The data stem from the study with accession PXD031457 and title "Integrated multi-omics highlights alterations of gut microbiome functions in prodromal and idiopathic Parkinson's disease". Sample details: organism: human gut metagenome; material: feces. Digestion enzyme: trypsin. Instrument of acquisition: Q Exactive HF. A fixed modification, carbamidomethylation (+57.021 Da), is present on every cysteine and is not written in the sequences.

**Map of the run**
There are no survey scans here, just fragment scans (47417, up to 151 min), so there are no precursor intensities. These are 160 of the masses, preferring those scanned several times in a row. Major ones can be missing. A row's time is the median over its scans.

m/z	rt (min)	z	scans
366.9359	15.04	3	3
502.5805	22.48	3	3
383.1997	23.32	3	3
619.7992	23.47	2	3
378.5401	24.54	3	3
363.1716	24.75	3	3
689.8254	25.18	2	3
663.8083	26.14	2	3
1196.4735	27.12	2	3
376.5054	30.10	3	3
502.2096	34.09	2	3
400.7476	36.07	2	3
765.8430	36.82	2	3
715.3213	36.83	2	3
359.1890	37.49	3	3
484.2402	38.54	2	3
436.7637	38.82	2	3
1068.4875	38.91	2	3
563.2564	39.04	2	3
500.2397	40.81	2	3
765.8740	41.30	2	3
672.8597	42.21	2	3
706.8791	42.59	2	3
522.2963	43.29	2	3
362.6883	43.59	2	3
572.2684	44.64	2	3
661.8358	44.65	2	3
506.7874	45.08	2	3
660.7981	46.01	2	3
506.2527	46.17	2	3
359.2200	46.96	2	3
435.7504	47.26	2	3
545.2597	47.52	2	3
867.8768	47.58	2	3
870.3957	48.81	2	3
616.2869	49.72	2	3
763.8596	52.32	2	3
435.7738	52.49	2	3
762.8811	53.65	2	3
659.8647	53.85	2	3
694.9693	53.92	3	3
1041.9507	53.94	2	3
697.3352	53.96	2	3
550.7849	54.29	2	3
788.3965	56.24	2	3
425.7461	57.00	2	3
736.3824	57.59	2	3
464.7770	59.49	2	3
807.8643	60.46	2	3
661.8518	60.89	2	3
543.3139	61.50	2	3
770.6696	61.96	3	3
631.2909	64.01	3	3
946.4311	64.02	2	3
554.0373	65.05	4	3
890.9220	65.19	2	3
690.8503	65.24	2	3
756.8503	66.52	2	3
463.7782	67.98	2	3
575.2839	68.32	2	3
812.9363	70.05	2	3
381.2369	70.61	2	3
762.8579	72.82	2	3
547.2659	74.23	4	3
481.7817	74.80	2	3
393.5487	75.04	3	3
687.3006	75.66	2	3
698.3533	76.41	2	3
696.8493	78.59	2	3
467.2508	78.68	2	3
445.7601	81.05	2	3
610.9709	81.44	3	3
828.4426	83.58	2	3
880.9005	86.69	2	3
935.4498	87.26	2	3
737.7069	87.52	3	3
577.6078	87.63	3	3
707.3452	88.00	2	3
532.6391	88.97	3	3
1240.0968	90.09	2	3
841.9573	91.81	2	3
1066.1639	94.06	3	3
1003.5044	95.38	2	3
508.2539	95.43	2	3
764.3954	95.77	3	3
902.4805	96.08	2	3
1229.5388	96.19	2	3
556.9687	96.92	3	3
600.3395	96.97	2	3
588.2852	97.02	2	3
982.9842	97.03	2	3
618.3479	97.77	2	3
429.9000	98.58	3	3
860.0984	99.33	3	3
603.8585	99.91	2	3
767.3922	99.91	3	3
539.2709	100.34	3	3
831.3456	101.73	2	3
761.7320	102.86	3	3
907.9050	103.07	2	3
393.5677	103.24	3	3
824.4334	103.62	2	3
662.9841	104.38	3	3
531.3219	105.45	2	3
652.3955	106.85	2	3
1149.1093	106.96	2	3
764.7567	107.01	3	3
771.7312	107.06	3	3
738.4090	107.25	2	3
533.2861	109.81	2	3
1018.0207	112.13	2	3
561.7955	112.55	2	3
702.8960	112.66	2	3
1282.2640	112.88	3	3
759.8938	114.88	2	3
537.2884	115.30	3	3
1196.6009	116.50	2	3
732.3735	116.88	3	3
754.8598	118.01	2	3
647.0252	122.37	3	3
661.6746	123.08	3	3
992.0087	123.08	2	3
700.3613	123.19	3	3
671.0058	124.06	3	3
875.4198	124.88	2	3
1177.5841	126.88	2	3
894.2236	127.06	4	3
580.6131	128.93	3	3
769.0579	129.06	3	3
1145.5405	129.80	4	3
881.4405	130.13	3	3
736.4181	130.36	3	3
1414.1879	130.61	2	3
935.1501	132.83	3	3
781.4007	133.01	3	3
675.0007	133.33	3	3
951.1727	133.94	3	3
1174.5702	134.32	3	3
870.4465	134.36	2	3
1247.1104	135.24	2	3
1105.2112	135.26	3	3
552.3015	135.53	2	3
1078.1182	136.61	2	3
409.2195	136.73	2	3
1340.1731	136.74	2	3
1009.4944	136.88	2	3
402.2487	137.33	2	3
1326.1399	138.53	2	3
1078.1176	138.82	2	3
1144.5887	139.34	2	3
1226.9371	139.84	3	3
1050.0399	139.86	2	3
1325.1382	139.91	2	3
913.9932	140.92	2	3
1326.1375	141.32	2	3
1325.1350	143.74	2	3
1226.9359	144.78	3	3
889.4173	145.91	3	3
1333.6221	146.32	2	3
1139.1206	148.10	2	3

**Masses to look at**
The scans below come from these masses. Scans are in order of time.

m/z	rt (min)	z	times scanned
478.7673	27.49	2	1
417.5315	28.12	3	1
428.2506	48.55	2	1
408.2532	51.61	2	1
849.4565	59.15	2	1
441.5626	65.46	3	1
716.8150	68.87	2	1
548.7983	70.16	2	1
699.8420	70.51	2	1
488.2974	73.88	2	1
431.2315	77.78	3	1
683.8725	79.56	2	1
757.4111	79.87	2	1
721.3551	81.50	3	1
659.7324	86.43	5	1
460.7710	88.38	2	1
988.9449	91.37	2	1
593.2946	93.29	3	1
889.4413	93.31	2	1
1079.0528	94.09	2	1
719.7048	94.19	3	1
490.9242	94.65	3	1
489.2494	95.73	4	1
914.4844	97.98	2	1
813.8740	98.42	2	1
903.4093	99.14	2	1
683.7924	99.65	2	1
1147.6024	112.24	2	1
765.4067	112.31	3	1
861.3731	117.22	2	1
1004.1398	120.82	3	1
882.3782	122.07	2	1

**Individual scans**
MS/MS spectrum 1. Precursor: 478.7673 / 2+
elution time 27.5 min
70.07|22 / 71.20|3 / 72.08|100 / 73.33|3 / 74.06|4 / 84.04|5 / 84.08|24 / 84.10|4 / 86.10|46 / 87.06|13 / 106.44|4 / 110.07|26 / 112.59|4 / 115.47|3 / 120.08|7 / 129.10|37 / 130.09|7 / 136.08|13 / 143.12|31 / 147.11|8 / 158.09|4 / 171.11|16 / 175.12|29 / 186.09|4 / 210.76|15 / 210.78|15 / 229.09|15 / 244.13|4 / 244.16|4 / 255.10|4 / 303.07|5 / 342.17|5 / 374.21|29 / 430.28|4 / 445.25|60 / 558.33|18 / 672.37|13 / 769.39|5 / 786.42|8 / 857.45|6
Best match: VANNLAGAAR
Estimated confidence: 0.99
Fragment ions:
- Imm-V, 72.08
- Imm-L/I, 86.10
- Imm-N, 87.06
- a2, 143.12
- y1-NH3, 158.09
- b2, 171.11
- y1, 175.12
- AN internal, 186.09
- NN internal, 229.09
- NNL internal, 342.17
- y4, 374.21
- y5, 445.25
- y6, 558.33
- y7, 672.37
- y8-NH3, 769.39
- y8, 786.42
- y9, 857.45

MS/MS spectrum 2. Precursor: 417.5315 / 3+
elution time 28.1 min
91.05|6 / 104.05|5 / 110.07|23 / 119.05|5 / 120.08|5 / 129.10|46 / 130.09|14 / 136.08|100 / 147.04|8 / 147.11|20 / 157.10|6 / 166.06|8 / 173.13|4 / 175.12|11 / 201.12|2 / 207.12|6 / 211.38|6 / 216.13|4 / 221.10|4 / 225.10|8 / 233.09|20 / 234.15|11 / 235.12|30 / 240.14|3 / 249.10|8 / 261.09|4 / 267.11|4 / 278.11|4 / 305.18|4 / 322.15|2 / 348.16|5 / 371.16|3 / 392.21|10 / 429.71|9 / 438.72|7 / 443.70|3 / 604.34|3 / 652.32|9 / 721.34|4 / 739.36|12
Best match: YNPHSPYSASK
Estimated confidence: 0.99
Fragment ions:
- Imm-H, 110.07
- y1-H2O, 129.10
- y1-NH3, 130.09
- Imm-Y, 136.08
- y1, 147.11
- PH-CO internal, 207.12
- y2-H2O, 216.13
- HS internal, 225.10
- y2, 234.15
- PH internal, 235.12
- b2-NH3, 261.09
- b2, 278.11
- y3, 305.18
- y4, 392.21
- y8-H2O²⁺, 429.71
- y8²⁺, 438.72
- y6, 652.32
- y7, 739.36

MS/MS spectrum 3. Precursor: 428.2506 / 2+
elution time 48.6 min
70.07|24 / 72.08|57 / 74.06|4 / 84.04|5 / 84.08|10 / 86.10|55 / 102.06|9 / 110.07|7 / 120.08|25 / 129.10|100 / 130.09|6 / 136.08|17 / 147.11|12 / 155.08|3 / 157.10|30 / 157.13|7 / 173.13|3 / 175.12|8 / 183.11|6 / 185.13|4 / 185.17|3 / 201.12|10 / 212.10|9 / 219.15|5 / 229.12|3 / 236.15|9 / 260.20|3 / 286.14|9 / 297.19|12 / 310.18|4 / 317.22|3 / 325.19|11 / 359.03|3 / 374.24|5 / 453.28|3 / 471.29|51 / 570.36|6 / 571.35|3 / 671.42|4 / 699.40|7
Best match: GVEVPGGLK
Estimated confidence: 0.99
Fragment ions:
- Imm-P, 70.07
- Imm-V, 72.08
- Imm-E-H2O, 84.04
- Imm-K-NH3, 84.08
- Imm-L/I, 86.10
- Imm-E, 102.06
- a2, 129.10
- y1-NH3, 130.09
- y1, 147.11
- PG internal, 155.08
- b2, 157.10
- VE-CO internal, 201.12
- PGG internal, 212.10
- VE internal, 229.12
- y5²⁺, 236.15
- y2, 260.20
- b3, 286.14
- y3, 317.22
- PGGL internal, 325.19
- y4, 374.24
- y5, 471.29
- y6, 570.36
- y7, 699.40

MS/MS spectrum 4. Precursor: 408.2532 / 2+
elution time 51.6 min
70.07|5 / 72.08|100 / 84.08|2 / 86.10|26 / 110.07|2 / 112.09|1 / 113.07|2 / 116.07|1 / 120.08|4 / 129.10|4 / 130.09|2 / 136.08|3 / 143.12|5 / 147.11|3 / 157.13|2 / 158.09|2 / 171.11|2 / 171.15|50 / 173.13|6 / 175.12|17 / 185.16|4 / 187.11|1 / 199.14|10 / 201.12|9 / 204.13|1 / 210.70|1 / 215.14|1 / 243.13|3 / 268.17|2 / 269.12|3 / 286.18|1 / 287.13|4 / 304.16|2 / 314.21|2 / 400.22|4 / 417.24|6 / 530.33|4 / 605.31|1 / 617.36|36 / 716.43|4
Best match: VVSLLER
Estimated confidence: 0.98
Fragment ions:
- Imm-V, 72.08
- Imm-L/I, 86.10
- Imm-R-NH3, 112.09
- y1-NH3, 158.09
- a2, 171.15
- SL-CO internal, 173.13
- y1, 175.12
- VS internal, 187.11
- b2, 199.14
- SL internal, 201.12
- LE-CO internal, 215.14
- LE internal, 243.13
- b3-H2O, 268.17
- b3, 286.18
- y2-NH3, 287.13
- y2, 304.16
- SLL internal, 314.21
- y3-NH3, 400.22
- y3, 417.24
- y4, 530.33
- y5, 617.36
- y6, 716.43

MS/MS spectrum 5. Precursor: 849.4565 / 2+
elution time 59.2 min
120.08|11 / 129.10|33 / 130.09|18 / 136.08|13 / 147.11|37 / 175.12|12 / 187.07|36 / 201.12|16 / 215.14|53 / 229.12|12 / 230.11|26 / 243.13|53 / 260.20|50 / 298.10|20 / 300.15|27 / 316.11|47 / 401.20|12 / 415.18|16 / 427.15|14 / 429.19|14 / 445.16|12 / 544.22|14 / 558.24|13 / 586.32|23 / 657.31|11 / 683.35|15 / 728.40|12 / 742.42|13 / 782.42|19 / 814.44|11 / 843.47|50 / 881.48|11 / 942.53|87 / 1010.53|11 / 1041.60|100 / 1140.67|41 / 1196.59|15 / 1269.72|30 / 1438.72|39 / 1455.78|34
Best match: LEGEEVVVTRPNDLK
Estimated confidence: 0.99
Fragment ions:
- y1-H2O, 129.10
- y1-NH3, 130.09
- y1, 147.11
- EG internal, 187.07
- VT internal, 201.12
- a2, 215.14
- EV internal, 229.12
- b2, 243.13
- y2, 260.20
- EGE-H2O internal, 298.10
- b3, 300.15
- EGE internal, 316.11
- a4, 401.20
- GEEV internal, 415.18
- b4, 429.19
- EGEE internal, 445.16
- b5, 558.24
- y5, 586.32
- b6, 657.31
- y13²⁺, 728.40
- y6, 742.42
- y7, 843.47
- y8, 942.53
- y9, 1041.60
- y10, 1140.67
- y11, 1269.72
- b13, 1438.72
- y13, 1455.78

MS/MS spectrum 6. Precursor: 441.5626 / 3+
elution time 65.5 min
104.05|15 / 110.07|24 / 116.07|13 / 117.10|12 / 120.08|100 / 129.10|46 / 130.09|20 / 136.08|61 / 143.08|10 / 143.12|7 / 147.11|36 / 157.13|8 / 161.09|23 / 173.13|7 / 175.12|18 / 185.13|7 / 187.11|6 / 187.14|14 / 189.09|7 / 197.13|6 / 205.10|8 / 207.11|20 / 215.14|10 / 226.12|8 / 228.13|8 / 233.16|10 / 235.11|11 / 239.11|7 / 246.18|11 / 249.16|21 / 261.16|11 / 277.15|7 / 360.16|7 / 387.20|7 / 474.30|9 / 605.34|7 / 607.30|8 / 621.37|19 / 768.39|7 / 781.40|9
Best match: TSFLTHEVFNK
Estimated confidence: 0.90
Fragment ions:
- Imm-H, 110.07
- Imm-F, 120.08
- y1-H2O, 129.10
- y1-NH3, 130.09
- y1, 147.11
- a2, 161.09
- b2, 189.09
- y2, 261.16
- y6²⁺, 387.20

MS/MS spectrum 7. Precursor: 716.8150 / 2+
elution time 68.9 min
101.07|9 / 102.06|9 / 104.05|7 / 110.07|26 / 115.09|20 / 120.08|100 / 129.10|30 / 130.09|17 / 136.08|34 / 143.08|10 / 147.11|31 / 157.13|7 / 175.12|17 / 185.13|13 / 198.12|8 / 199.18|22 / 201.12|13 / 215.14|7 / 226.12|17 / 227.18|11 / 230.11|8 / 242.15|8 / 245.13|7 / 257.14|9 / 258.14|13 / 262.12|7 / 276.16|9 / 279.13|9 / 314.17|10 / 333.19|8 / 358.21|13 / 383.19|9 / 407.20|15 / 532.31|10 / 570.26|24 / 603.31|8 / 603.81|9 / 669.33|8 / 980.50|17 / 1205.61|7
Best match: AAFNNDMVYMEK
Estimated confidence: 0.99
Fragment ions:
- Imm-E, 102.06
- Imm-M, 104.05
- a2, 115.09
- Imm-F, 120.08
- y1-H2O, 129.10
- y1-NH3, 130.09
- Imm-Y, 136.08
- b2, 143.08
- y1, 147.11
- y2-H2O, 258.14
- FN internal, 262.12
- y2, 276.16
- y3, 407.20
- y4, 570.26
- y5, 669.33

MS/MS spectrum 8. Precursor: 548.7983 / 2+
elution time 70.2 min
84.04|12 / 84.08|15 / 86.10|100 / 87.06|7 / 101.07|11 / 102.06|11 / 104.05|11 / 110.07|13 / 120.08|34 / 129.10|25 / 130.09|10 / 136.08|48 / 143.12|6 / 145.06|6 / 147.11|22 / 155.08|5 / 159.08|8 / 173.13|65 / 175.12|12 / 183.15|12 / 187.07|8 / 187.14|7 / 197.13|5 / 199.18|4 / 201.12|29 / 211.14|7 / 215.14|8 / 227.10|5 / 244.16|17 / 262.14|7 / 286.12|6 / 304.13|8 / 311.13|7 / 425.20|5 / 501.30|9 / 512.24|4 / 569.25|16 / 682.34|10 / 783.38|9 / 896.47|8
Best match: SILTLGSYDK
Estimated confidence: 0.99
Fragment ions:
- Imm-K-NH3, 84.08
- Imm-L/I, 86.10
- y1-H2O, 129.10
- y1-NH3, 130.09
- Imm-Y, 136.08
- GS internal, 145.06
- y1, 147.11
- a2, 173.13
- LT-CO internal, 187.14
- LT-H2O internal, 197.13
- b2, 201.12
- LT internal, 215.14
- y2, 262.14
- y3, 425.20
- y4, 512.24
- y5, 569.25
- y6, 682.34
- y7, 783.38
- y8, 896.47

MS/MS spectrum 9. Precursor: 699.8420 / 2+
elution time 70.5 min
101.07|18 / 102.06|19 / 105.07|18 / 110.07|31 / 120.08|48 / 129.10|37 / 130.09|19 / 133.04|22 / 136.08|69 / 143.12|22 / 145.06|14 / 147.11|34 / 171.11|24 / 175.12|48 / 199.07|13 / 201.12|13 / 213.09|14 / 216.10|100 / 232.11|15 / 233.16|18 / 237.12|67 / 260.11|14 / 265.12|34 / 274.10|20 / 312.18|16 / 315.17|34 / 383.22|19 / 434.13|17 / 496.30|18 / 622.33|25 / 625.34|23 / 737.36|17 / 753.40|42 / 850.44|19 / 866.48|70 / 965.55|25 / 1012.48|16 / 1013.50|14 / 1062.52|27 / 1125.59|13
Best match: SGECVLQELAHR
Estimated confidence: 0.99
Fragment ions:
- Imm-Q, 101.07
- Imm-E, 102.06
- Imm-H, 110.07
- Imm-C(cam), 133.04
- b2, 145.06
- y1, 175.12
- b3, 274.10
- y2, 312.18
- y3, 383.22
- b4, 434.13
- y4, 496.30
- y5, 625.34
- y6, 753.40
- y7, 866.48
- y8, 965.55
- y9, 1125.59

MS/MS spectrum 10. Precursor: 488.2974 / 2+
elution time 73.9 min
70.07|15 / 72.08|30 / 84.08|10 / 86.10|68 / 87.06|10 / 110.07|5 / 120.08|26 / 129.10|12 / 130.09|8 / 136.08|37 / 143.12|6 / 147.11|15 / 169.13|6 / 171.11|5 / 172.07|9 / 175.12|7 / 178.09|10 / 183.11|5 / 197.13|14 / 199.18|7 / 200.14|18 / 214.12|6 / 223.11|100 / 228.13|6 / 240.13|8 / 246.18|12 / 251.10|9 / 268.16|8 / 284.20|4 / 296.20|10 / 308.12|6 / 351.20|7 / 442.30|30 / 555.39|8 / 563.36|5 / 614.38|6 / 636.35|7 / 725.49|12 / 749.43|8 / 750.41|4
Best match: SYGILPVVK
Estimated confidence: 0.99
Fragment ions:
- Imm-P, 70.07
- Imm-V, 72.08
- Imm-K-NH3, 84.08
- Imm-L/I, 86.10
- y1-H2O, 129.10
- y1-NH3, 130.09
- Imm-Y, 136.08
- GI-CO internal, 143.12
- y1, 147.11
- PV-CO internal, 169.13
- GI internal, 171.11
- PV internal, 197.13
- a2, 223.11
- y2, 246.18
- b2, 251.10
- GIL internal, 284.20
- PVV internal, 296.20
- b3, 308.12
- y4, 442.30
- y5, 555.39
- y7, 725.49

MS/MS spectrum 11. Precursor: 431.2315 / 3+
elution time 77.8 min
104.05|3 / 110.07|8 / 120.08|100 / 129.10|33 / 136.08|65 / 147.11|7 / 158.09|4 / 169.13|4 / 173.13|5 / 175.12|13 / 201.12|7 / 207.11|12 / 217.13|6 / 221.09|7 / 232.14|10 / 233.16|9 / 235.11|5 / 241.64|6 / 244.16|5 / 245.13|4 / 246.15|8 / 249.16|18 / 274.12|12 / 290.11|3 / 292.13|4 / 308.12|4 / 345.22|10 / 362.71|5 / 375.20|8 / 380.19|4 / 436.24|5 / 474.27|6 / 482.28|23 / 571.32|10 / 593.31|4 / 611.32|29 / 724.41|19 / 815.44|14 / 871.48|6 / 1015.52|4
Best match: IYGSFIEHLGR
Estimated confidence: 0.99
Fragment ions:
- Imm-H, 110.07
- Imm-F, 120.08
- Imm-Y, 136.08
- y1-NH3, 158.09
- y1, 175.12
- SF-CO internal, 207.11
- YG internal, 221.09
- y2, 232.14
- SF internal, 235.11
- y4²⁺, 241.64
- a2, 249.16
- GSF-H2O internal, 274.12
- YGS-H2O internal, 290.11
- GSF internal, 292.13
- YGS internal, 308.12
- y3, 345.22
- y6²⁺, 362.71
- IEH internal, 380.19
- y7²⁺, 436.24
- y4, 482.28
- y5-H2O, 593.31
- y5, 611.32
- y6, 724.41
- y7, 871.48
- y9, 1015.52

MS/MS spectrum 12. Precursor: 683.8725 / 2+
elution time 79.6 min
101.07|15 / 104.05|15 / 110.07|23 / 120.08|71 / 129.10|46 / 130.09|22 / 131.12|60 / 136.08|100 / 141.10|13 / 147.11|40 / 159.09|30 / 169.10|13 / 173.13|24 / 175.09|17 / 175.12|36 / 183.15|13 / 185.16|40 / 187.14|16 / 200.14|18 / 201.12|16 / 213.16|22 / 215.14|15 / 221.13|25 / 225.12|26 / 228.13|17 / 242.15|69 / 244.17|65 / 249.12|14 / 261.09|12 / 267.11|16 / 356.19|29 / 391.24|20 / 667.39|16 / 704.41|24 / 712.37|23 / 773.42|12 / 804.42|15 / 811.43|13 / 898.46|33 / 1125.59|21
Best match: LQNLSVGYTFPK
Estimated confidence: 0.98
Fragment ions:
- Imm-Q, 101.07
- Imm-F, 120.08
- y1-H2O, 129.10
- y1-NH3, 130.09
- Imm-Y, 136.08
- y1, 147.11
- LS-CO internal, 173.13
- NL-CO internal, 200.14
- LS internal, 201.12
- TF-CO internal, 221.13
- b2-NH3, 225.12
- NL internal, 228.13
- b2, 242.15
- y2, 244.17
- TF internal, 249.12
- b3, 356.19
- y3, 391.24
- y6, 712.37
- y7, 811.43
- y8, 898.46
- y10, 1125.59

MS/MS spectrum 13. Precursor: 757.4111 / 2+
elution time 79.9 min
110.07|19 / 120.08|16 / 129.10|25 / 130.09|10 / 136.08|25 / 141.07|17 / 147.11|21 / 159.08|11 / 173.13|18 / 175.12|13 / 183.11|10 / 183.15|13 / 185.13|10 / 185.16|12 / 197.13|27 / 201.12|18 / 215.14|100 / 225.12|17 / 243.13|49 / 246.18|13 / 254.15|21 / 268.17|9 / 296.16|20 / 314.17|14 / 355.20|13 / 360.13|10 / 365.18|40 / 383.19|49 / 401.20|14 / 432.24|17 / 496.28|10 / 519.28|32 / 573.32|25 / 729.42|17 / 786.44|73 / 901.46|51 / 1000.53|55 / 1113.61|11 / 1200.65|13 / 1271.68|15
Best match: EIASIVDGPISGEVK
Estimated confidence: 0.99
Fragment ions:
- y1-H2O, 129.10
- y1-NH3, 130.09
- AS-H2O internal, 141.07
- y1, 147.11
- AS internal, 159.08
- SI-CO internal, 173.13
- SI-H2O internal, 183.11
- IA internal, 185.13
- SI internal, 201.12
- a2, 215.14
- b2-H2O, 225.12
- b2, 243.13
- y2, 246.18
- GPI internal, 268.17
- b3-H2O, 296.16
- b3, 314.17
- GPIS internal, 355.20
- b4-H2O, 383.19
- b4, 401.20
- y4, 432.24
- b5-H2O, 496.28
- y5, 519.28
- y7, 729.42
- y8, 786.44
- y9, 901.46
- y10, 1000.53
- y11, 1113.61
- y12, 1200.65
- y13, 1271.68

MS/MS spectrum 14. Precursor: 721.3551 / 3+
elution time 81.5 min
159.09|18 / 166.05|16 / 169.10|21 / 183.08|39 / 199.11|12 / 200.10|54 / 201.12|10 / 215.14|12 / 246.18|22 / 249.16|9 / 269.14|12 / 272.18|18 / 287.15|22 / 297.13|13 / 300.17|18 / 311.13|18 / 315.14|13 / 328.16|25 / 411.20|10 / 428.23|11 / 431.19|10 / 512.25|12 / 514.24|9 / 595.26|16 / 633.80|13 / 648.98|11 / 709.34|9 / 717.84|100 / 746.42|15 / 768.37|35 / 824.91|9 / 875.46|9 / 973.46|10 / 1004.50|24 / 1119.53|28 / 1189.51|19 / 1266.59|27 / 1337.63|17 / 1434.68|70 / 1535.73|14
Best match: AQQWLTPAFDEETRNEVK
Estimated confidence: 0.99
Fragment ions:
- Imm-W, 159.09
- PA internal, 169.10
- b2-NH3, 183.08
- TP internal, 199.11
- b2, 200.10
- LT internal, 215.14
- y2, 246.18
- QW-CO internal, 287.15
- a3, 300.17
- b3-NH3, 311.13
- QW internal, 315.14
- b3, 328.16
- QWL internal, 428.23
- b4, 514.24
- y10²⁺, 633.80
- y12-NH3²⁺, 709.34
- y12²⁺, 717.84
- y6, 746.42
- y13²⁺, 768.37
- y14²⁺, 824.91
- y7, 875.46
- y16-NH3²⁺, 973.46
- y8, 1004.50
- y9, 1119.53
- y10, 1266.59
- y11, 1337.63
- y12, 1434.68
- y13, 1535.73

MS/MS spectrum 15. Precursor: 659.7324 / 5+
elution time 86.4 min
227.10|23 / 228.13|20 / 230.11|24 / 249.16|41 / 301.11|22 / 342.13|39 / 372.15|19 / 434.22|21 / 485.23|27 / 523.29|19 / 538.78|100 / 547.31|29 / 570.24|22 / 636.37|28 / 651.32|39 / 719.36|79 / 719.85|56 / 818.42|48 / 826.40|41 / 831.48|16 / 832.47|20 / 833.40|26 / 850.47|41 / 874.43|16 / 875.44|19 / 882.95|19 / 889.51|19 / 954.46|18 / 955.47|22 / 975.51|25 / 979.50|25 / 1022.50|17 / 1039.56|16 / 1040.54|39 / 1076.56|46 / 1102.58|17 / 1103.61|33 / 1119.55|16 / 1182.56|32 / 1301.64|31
Best match: ALADANLKPEDIDYINVHGTSTHVGDISEAK as its M+1 isotope
Estimated confidence: 0.90
Fragment ions:
- DAN internal, 301.11
- PED internal, 342.13
- ADAN internal, 372.15
- y4, 434.22
- y5, 547.31
- PEDID internal, 570.24
- y13²⁺, 651.32
- y7, 719.36
- y14²⁺, 719.85
- y8, 818.42
- y16²⁺, 826.40
- y17-NH3²⁺, 874.43
- y17²⁺, 882.95
- y9, 955.47
- b21²⁺, 1119.55
- y13, 1301.64

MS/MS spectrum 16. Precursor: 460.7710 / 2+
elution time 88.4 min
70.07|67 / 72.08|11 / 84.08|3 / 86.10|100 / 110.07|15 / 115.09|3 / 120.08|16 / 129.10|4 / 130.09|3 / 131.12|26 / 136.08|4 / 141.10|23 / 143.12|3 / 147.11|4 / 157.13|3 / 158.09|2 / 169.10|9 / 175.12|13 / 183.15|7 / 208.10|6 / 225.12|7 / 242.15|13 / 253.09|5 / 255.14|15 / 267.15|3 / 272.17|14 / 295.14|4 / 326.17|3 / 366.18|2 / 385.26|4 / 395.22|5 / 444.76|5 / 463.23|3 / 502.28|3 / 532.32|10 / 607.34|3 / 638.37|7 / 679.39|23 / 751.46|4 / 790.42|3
Best match: LQFFIPR
Estimated confidence: 0.95
Fragment ions:
- Imm-P, 70.07
- Imm-L/I, 86.10
- Imm-F, 120.08
- y1-NH3, 158.09
- y1, 175.12
- b2-NH3, 225.12
- b2, 242.15
- y2-NH3, 255.14
- FF-CO internal, 267.15
- y2, 272.17
- FF internal, 295.14
- y3, 385.26
- y4, 532.32
- y5, 679.39
- y6-NH3, 790.42

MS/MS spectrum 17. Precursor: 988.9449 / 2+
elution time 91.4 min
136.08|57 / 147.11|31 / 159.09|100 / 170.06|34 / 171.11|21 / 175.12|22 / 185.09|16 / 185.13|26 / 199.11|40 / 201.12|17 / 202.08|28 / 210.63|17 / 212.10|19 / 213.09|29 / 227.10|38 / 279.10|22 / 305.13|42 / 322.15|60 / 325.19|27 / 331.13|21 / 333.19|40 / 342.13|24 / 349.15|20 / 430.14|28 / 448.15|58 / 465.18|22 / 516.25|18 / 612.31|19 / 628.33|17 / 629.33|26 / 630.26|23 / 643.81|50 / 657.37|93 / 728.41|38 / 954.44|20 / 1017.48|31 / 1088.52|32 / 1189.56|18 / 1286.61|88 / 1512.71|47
Best match: WYDPEPTACEAPNLWK
Estimated confidence: 0.99
Fragment ions:
- Imm-Y, 136.08
- y1, 147.11
- Imm-W, 159.09
- PT-CO internal, 171.11
- DP-CO internal, 185.09
- PT internal, 199.11
- PN internal, 212.10
- DP internal, 213.09
- PE internal, 227.10
- YD internal, 279.10
- a2, 322.15
- PNL internal, 325.19
- y2, 333.19
- DPE internal, 342.13
- b3, 465.18
- PTACEA internal, 630.26
- y11²⁺, 643.81
- y5, 657.37
- y6, 728.41
- y8, 1017.48
- y9, 1088.52
- y10, 1189.56
- y11, 1286.61
- y13, 1512.71

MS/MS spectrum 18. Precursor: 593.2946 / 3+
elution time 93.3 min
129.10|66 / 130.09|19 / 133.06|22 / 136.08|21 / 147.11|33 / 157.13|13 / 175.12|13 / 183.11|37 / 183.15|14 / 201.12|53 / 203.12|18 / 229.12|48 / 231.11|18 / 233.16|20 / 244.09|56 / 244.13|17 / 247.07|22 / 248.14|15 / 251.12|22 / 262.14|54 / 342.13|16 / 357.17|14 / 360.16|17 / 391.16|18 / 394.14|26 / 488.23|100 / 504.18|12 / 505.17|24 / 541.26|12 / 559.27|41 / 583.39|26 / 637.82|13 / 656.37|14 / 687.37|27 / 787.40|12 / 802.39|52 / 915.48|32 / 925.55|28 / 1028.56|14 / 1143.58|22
Best match: LDQFMDLIDKAPEDK
Estimated confidence: 0.99
Fragment ions:
- y1-H2O, 129.10
- y1-NH3, 130.09
- y1, 147.11
- a2, 201.12
- b2, 229.12
- DQ internal, 244.09
- y2-H2O, 244.13
- MD internal, 247.07
- y2, 262.14
- PED internal, 342.13
- b3, 357.17
- MDL internal, 360.16
- DQF internal, 391.16
- FMD internal, 394.14
- y4, 488.23
- y5-H2O, 541.26
- y5, 559.27
- y11²⁺, 637.82
- y6, 687.37
- y7, 802.39
- y8, 915.48
- y9, 1028.56
- y10, 1143.58

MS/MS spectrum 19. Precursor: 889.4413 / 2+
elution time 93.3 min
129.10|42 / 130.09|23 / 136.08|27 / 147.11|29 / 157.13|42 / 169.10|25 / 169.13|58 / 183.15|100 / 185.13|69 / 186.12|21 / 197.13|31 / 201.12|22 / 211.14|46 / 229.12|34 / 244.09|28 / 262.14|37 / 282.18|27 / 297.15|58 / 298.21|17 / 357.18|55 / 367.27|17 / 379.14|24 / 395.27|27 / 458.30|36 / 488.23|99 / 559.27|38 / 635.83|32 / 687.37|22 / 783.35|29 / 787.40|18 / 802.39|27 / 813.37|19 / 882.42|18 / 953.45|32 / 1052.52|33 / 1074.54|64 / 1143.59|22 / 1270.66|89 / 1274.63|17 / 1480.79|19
The same neutral mass as scan 18, at another charge and at about the same time. The peaks in common include scan 18's b3, y1, y2, y4, y5, y6, y7 and y10.
Best match: LDQFMDLIDKAPEDK
Estimated confidence: 0.99
Fragment ions:
- y1-H2O, 129.10
- y1-NH3, 130.09
- y1, 147.11
- a2, 201.12
- b2, 229.12
- y2, 262.14
- b3, 357.18
- y4, 488.23
- y5, 559.27
- y6, 687.37
- y7, 802.39
- y10, 1143.59
- y11, 1274.63

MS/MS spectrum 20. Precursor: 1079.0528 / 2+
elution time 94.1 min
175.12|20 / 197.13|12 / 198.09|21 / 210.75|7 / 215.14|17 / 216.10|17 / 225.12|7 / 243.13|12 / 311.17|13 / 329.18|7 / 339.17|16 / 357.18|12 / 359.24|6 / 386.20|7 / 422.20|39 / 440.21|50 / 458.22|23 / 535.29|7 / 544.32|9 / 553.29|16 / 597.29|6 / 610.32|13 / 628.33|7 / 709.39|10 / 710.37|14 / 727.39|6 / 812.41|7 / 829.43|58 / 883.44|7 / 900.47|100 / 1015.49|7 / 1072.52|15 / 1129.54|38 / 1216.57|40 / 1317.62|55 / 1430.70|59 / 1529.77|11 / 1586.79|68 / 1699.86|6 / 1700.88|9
Best match: EINTIGVLTSGGDAPGMNAAIR
Estimated confidence: 0.99
Fragment ions:
- y1, 175.12
- NT-H2O internal, 198.09
- a2, 215.14
- NT internal, 216.10
- b2-H2O, 225.12
- b2, 243.13
- a3, 329.18
- b3-H2O, 339.17
- b3, 357.18
- y3, 359.24
- NTIG internal, 386.20
- b4-H2O, 440.21
- b4, 458.22
- y5, 544.32
- b5-H2O, 553.29
- b6-H2O, 610.32
- b6, 628.33
- b7-H2O, 709.39
- b7-NH3, 710.37
- b7, 727.39
- y8-NH3, 812.41
- y8, 829.43
- y9-NH3, 883.44
- y9, 900.47
- y10, 1015.49
- y11, 1072.52
- y12, 1129.54
- y13, 1216.57
- y14, 1317.62
- y15, 1430.70
- y16, 1529.77
- y17, 1586.79
- y18, 1699.86
- y18 isotope, 1700.88

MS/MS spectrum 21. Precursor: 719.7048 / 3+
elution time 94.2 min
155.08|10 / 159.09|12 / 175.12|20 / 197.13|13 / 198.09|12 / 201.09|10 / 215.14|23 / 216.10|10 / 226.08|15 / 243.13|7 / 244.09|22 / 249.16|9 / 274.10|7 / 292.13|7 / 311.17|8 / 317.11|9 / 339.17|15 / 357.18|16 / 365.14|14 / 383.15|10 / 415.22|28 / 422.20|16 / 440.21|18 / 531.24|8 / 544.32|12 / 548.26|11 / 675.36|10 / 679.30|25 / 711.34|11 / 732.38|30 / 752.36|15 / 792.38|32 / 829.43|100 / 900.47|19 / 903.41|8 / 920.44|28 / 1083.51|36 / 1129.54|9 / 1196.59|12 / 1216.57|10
The same neutral mass as scan 20, in a different charge state and at about the same time. The peaks in common include that scan's b2, b3, y1, y5, y8, y9, y12 and y13.
Best match: EINTIGVLTSGGDAPGMNAAIR
Estimated confidence: 0.90
Fragment ions:
- PG internal, 155.08
- y1, 175.12
- NT-H2O internal, 198.09
- a2, 215.14
- NT internal, 216.10
- b2, 243.13
- GDA internal, 244.09
- SGGD internal, 317.11
- b3-H2O, 339.17
- b3, 357.18
- y8²⁺, 415.22
- b4-H2O, 440.21
- y5, 544.32
- y6, 675.36
- y7, 732.38
- y8, 829.43
- y9, 900.47
- y12, 1129.54
- y13, 1216.57

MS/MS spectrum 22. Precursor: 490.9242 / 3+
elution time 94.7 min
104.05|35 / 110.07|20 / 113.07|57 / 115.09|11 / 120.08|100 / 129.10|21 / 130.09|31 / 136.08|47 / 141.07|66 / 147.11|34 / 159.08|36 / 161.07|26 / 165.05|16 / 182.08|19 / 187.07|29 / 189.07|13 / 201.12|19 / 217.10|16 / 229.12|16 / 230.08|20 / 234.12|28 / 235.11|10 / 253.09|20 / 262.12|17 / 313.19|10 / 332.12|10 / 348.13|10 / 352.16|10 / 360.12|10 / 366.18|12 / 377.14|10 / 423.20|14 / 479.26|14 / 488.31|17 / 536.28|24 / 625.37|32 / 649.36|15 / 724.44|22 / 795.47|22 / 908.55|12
Best match: ADNFDLAVHDLIK
Estimated confidence: 0.99
Fragment ions:
- Imm-H, 110.07
- Imm-F, 120.08
- y1-H2O, 129.10
- y1-NH3, 130.09
- y1, 147.11
- a2, 159.08
- b2, 187.07
- y5²⁺, 313.19
- VHD internal, 352.16
- DNF internal, 377.14
- AVHD internal, 423.20
- HDLI internal, 479.26
- y4, 488.31
- y5, 625.37
- y6, 724.44
- y7, 795.47
- y8, 908.55

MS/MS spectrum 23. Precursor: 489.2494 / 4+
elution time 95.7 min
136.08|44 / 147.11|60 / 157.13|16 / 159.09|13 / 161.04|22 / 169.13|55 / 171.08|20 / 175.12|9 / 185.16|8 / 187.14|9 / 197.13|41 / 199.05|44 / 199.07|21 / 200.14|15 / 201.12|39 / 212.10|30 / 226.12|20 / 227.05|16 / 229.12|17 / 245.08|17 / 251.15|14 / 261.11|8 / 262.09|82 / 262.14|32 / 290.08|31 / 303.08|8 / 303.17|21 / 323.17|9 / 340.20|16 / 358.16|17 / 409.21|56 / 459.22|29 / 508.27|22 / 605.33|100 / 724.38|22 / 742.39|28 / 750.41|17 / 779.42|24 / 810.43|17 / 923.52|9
Best match: CEPNKLDELLHPVFDK
Estimated confidence: 0.90
Fragment ions:
- y1, 147.11
- PV-CO internal, 169.13
- PV internal, 197.13
- LD-CO internal, 201.12
- PN internal, 212.10
- LD internal, 229.12
- DE internal, 245.08
- LH internal, 251.15
- a2, 262.09
- y2, 262.14
- b2, 290.08
- y5²⁺, 303.17
- PNK internal, 340.20
- LDE internal, 358.16
- y3, 409.21
- PVFD internal, 459.22
- y4, 508.27
- y5, 605.33
- y6-H2O, 724.38
- y6, 742.39

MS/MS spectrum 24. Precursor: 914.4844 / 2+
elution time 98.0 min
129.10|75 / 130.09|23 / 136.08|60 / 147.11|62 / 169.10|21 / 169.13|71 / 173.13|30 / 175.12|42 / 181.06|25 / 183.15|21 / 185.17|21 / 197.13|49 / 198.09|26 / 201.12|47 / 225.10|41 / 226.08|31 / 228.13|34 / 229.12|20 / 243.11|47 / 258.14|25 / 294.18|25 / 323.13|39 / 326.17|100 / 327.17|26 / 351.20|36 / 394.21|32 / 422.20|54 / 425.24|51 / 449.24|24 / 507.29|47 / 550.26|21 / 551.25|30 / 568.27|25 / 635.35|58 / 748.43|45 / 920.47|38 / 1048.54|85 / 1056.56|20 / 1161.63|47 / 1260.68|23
Best match: QNPVEVIGAGDIGAGVGFK
Estimated confidence: 0.99
Fragment ions:
- y1-H2O, 129.10
- y1-NH3, 130.09
- y1, 147.11
- PV-CO internal, 169.13
- PV internal, 197.13
- VE-CO internal, 201.12
- b2-H2O, 225.10
- b2-NH3, 226.08
- AGV internal, 228.13
- VE internal, 229.12
- b2, 243.11
- y2, 294.18
- b3-NH3, 323.13
- PVE internal, 326.17
- y3, 351.20
- b4-NH3, 422.20
- PVEV internal, 425.24
- y5, 507.29
- b5-H2O, 550.26
- b5-NH3, 551.25
- b5, 568.27
- y7, 635.35
- y8, 748.43
- y10, 920.47
- y12, 1048.54
- y13, 1161.63
- y14, 1260.68

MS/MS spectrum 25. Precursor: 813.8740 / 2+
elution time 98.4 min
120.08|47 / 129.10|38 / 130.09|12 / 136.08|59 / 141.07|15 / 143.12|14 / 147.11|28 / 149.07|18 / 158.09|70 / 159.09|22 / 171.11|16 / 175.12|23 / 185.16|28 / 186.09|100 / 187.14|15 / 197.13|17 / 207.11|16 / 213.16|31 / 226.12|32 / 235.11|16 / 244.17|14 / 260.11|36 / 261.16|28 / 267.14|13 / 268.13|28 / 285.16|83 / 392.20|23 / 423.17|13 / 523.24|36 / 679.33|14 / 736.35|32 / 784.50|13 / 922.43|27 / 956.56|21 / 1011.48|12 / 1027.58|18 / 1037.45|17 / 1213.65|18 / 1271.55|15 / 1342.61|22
Best match: NAVASFDWGGVMMNK
Estimated confidence: 0.99
Fragment ions:
- Imm-F, 120.08
- y1-H2O, 129.10
- y1-NH3, 130.09
- AV-CO internal, 143.12
- y1, 147.11
- a2, 158.09
- Imm-W, 159.09
- AV internal, 171.11
- b2, 186.09
- SF-CO internal, 207.11
- SF internal, 235.11
- y2, 261.16
- b3-H2O, 267.14
- b3-NH3, 268.13
- b3, 285.16
- y3, 392.20
- y4, 523.24
- y6, 679.33
- y7, 736.35
- y8, 922.43
- y9, 1037.45
- y11, 1271.55

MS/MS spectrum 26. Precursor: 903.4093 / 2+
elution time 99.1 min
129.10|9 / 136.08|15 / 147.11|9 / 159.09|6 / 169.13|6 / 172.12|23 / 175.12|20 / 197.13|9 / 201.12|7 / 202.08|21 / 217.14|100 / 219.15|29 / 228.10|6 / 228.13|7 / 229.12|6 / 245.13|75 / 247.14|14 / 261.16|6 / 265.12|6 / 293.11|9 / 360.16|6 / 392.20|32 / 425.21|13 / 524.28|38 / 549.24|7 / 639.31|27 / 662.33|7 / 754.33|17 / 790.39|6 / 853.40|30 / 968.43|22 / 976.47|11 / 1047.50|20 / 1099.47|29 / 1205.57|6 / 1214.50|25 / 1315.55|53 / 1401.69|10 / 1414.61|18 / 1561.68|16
Best match: MIFVTDMDVDDVSYR
Estimated confidence: 0.99
Fragment ions:
- Imm-Y, 136.08
- y1, 175.12
- VT internal, 201.12
- a2, 217.14
- FV-CO internal, 219.15
- b2, 245.13
- FV internal, 247.14
- IF internal, 261.16
- b3, 392.20
- y3, 425.21
- y4, 524.28
- y5, 639.31
- y6, 754.33
- y7, 853.40
- y8, 968.43
- y9, 1099.47
- y10, 1214.50
- y11, 1315.55
- y12, 1414.61
- y13, 1561.68

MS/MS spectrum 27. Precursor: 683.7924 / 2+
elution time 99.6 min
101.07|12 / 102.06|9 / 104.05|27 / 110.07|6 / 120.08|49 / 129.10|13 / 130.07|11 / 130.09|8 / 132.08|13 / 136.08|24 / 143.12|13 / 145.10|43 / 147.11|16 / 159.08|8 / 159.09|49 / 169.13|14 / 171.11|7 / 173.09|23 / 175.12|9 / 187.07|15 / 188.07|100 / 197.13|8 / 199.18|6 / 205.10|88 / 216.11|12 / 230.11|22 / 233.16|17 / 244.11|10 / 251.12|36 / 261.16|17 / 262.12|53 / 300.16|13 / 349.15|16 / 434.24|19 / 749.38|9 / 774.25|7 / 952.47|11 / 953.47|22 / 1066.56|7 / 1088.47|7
Best match: MFGGDYFDWTK
Estimated confidence: 0.65
Fragment ions:
- Imm-M, 104.05
- Imm-F, 120.08
- y1-H2O, 129.10
- y1-NH3, 130.09
- Imm-Y, 136.08
- y1, 147.11
- Imm-W, 159.09
- a2, 251.12
- FGG internal, 262.12
- y3, 434.24
- y9, 1088.47

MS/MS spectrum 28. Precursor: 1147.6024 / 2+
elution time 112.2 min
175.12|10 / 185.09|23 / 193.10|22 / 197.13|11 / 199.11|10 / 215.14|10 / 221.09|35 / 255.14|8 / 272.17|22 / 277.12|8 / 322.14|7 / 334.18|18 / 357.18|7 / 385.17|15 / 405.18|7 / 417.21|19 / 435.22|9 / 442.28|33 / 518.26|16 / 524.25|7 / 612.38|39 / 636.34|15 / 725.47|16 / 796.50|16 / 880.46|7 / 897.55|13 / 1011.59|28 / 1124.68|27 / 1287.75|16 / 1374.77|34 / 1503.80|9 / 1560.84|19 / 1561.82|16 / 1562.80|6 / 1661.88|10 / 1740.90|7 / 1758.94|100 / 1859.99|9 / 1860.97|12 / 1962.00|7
Best match: GYLTTPTGESYLNTAIGIGLPR
Estimated confidence: 0.99
Fragment ions:
- y1, 175.12
- a2, 193.10
- LT-H2O internal, 197.13
- TP internal, 199.11
- LT internal, 215.14
- b2, 221.09
- y2-NH3, 255.14
- y2, 272.17
- b3, 334.18
- TPTG internal, 357.18
- PTGE internal, 385.17
- b4-H2O, 417.21
- b4, 435.22
- y4, 442.28
- b5-H2O, 518.26
- y6, 612.38
- y7, 725.47
- y8, 796.50
- y9, 897.55
- y10, 1011.59
- y11, 1124.68
- y12, 1287.75
- y13, 1374.77
- y15, 1560.84
- y16, 1661.88
- y17, 1758.94
- y18, 1859.99

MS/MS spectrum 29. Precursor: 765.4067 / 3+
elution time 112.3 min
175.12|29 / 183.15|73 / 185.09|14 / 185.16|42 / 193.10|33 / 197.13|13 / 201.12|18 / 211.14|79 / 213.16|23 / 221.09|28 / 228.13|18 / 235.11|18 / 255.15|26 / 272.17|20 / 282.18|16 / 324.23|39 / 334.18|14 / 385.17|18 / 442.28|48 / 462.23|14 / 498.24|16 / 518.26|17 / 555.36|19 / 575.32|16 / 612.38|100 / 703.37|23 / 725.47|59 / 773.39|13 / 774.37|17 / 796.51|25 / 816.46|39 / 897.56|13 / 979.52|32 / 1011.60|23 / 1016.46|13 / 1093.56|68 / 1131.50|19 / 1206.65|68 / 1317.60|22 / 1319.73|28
The same neutral mass as scan 28, at another charge and at about the same time. The peaks in common include that scan's y1, y2, y4, y6, y7, y8, y9 and y10.
Best match: GYLTTPTGESYLNTAIGIGLPR
Estimated confidence: 0.99
Fragment ions:
- y1, 175.12
- a2, 193.10
- b2, 221.09
- GIG internal, 228.13
- y2-NH3, 255.15
- y2, 272.17
- b3, 334.18
- PTGE internal, 385.17
- y4, 442.28
- b5-H2O, 518.26
- y5, 555.36
- y6, 612.38
- y7, 725.47
- y8, 796.51
- y9, 897.56
- y10, 1011.60

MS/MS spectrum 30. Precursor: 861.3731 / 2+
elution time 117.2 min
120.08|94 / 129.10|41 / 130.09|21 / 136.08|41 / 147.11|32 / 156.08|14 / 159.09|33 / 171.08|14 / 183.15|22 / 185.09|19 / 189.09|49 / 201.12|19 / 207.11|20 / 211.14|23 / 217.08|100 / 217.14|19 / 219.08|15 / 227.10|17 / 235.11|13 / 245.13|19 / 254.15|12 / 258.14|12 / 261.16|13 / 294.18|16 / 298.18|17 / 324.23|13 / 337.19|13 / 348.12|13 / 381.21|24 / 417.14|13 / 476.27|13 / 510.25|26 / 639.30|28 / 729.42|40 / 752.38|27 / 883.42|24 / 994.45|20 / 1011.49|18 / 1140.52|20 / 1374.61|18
Best match: SEMSFEQMLEESFK
Estimated confidence: 0.99
Fragment ions:
- Imm-F, 120.08
- y1-H2O, 129.10
- y1-NH3, 130.09
- y1, 147.11
- a2, 189.09
- SF-CO internal, 207.11
- b2, 217.08
- ML-CO internal, 217.14
- MS internal, 219.08
- SF internal, 235.11
- ML internal, 245.13
- y2, 294.18
- b3, 348.12
- y3, 381.21
- b4-H2O, 417.14
- y4, 510.25
- y5, 639.30
- y6, 752.38
- y7, 883.42
- y8-NH3, 994.45
- y8, 1011.49
- y9, 1140.52
- y11, 1374.61

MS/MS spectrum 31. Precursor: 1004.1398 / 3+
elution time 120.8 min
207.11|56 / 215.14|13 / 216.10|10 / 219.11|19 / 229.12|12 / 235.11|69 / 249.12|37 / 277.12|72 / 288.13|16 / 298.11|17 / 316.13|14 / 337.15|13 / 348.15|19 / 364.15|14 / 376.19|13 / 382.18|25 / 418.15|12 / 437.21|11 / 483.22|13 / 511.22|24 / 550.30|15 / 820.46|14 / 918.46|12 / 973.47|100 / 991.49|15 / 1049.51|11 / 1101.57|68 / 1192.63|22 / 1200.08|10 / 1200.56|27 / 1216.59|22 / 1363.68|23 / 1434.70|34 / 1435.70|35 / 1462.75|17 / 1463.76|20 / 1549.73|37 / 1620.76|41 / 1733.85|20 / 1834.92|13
Best match: YAFEVSNTDFTLADAFDKPYYLFDR as its M+2 isotope
Estimated confidence: 0.98
Fragment ions:
- a2, 207.11
- TL internal, 215.14
- NT internal, 216.10
- y3²⁺, 219.11
- EV internal, 229.12
- b2, 235.11
- FT internal, 249.12
- FE internal, 277.12
- AFE internal, 348.15
- TDF internal, 364.15
- FEV internal, 376.19
- b3, 382.18
- SNTD internal, 418.15
- y3, 437.21
- a4, 483.22
- b4, 511.22
- y4, 550.30
- y7, 973.47
- y16²⁺, 991.49
- y8, 1101.57
- y9, 1216.59
- y10, 1363.68
- y11, 1434.70
- y11 isotope, 1435.70
- y12, 1549.73
- y13, 1620.76
- y14, 1733.85

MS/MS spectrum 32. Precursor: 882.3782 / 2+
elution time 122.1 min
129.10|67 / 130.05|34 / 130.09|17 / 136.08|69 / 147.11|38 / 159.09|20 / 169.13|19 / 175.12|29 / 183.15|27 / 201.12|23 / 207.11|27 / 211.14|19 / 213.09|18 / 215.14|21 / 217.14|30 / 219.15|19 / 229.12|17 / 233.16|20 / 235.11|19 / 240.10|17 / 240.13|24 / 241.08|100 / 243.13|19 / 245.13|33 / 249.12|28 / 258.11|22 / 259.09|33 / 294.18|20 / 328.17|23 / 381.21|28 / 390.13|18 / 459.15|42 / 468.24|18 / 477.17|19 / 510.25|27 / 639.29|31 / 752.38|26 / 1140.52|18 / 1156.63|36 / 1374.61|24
Compared with scan 30, this peptide measures about 42.01 Da heavier. Recurring here: that scan's y1, y2, y3, y4, y5, y6, y9 and y11. Moved by the same mass: scan 30's b2 to 259.09, b3 to 390.13.
Best match: [+42.0106]-SEMSFEQMLEESFK
Estimated confidence: 0.99
Fragment ions:
- y1-H2O, 129.10
- b1, 130.05
- y1-NH3, 130.09
- y1, 147.11
- SF-CO internal, 207.11
- LE-CO internal, 215.14
- ML-CO internal, 217.14
- SF internal, 235.11
- EQ-H2O internal, 240.10
- b2-H2O, 241.08
- LE internal, 243.13
- ML internal, 245.13
- EQ internal, 258.11
- b2, 259.09
- y2, 294.18
- y3, 381.21
- b3, 390.13
- b4-H2O, 459.15
- b4, 477.17
- y4, 510.25
- y5, 639.29
- y6, 752.38
- y9, 1140.52
- y11, 1374.61

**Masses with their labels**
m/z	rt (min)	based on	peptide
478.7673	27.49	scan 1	VANNLAGAAR
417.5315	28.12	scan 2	YNPHSPYSASK
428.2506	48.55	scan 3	GVEVPGGLK
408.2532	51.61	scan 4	VVSLLER
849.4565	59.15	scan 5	LEGEEVVVTRPNDLK
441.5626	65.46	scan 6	TSFLTHEVFNK
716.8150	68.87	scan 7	AAFNNDMVYMEK
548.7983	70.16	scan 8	SILTLGSYDK
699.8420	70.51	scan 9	SGECVLQELAHR
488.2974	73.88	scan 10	SYGILPVVK
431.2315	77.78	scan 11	IYGSFIEHLGR
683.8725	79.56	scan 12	LQNLSVGYTFPK
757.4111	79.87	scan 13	EIASIVDGPISGEVK
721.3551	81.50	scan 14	AQQWLTPAFDEETRNEVK
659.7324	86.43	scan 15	ALADANLKPEDIDYINVHGTSTHVGDISEAK as its M+1 isotope
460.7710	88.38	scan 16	LQFFIPR
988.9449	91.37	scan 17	WYDPEPTACEAPNLWK
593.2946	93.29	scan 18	LDQFMDLIDKAPEDK
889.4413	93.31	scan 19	LDQFMDLIDKAPEDK
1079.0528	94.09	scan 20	EINTIGVLTSGGDAPGMNAAIR
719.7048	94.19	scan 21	EINTIGVLTSGGDAPGMNAAIR
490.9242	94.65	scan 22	ADNFDLAVHDLIK
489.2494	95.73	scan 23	CEPNKLDELLHPVFDK
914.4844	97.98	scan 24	QNPVEVIGAGDIGAGVGFK
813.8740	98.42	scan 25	NAVASFDWGGVMMNK
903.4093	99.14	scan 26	MIFVTDMDVDDVSYR
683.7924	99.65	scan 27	MFGGDYFDWTK (uncertain)
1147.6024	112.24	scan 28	GYLTTPTGESYLNTAIGIGLPR
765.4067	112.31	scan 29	GYLTTPTGESYLNTAIGIGLPR
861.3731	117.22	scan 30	SEMSFEQMLEESFK
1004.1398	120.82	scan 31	YAFEVSNTDFTLADAFDKPYYLFDR as its M+2 isotope
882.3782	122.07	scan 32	[+42.0106]-SEMSFEQMLEESFK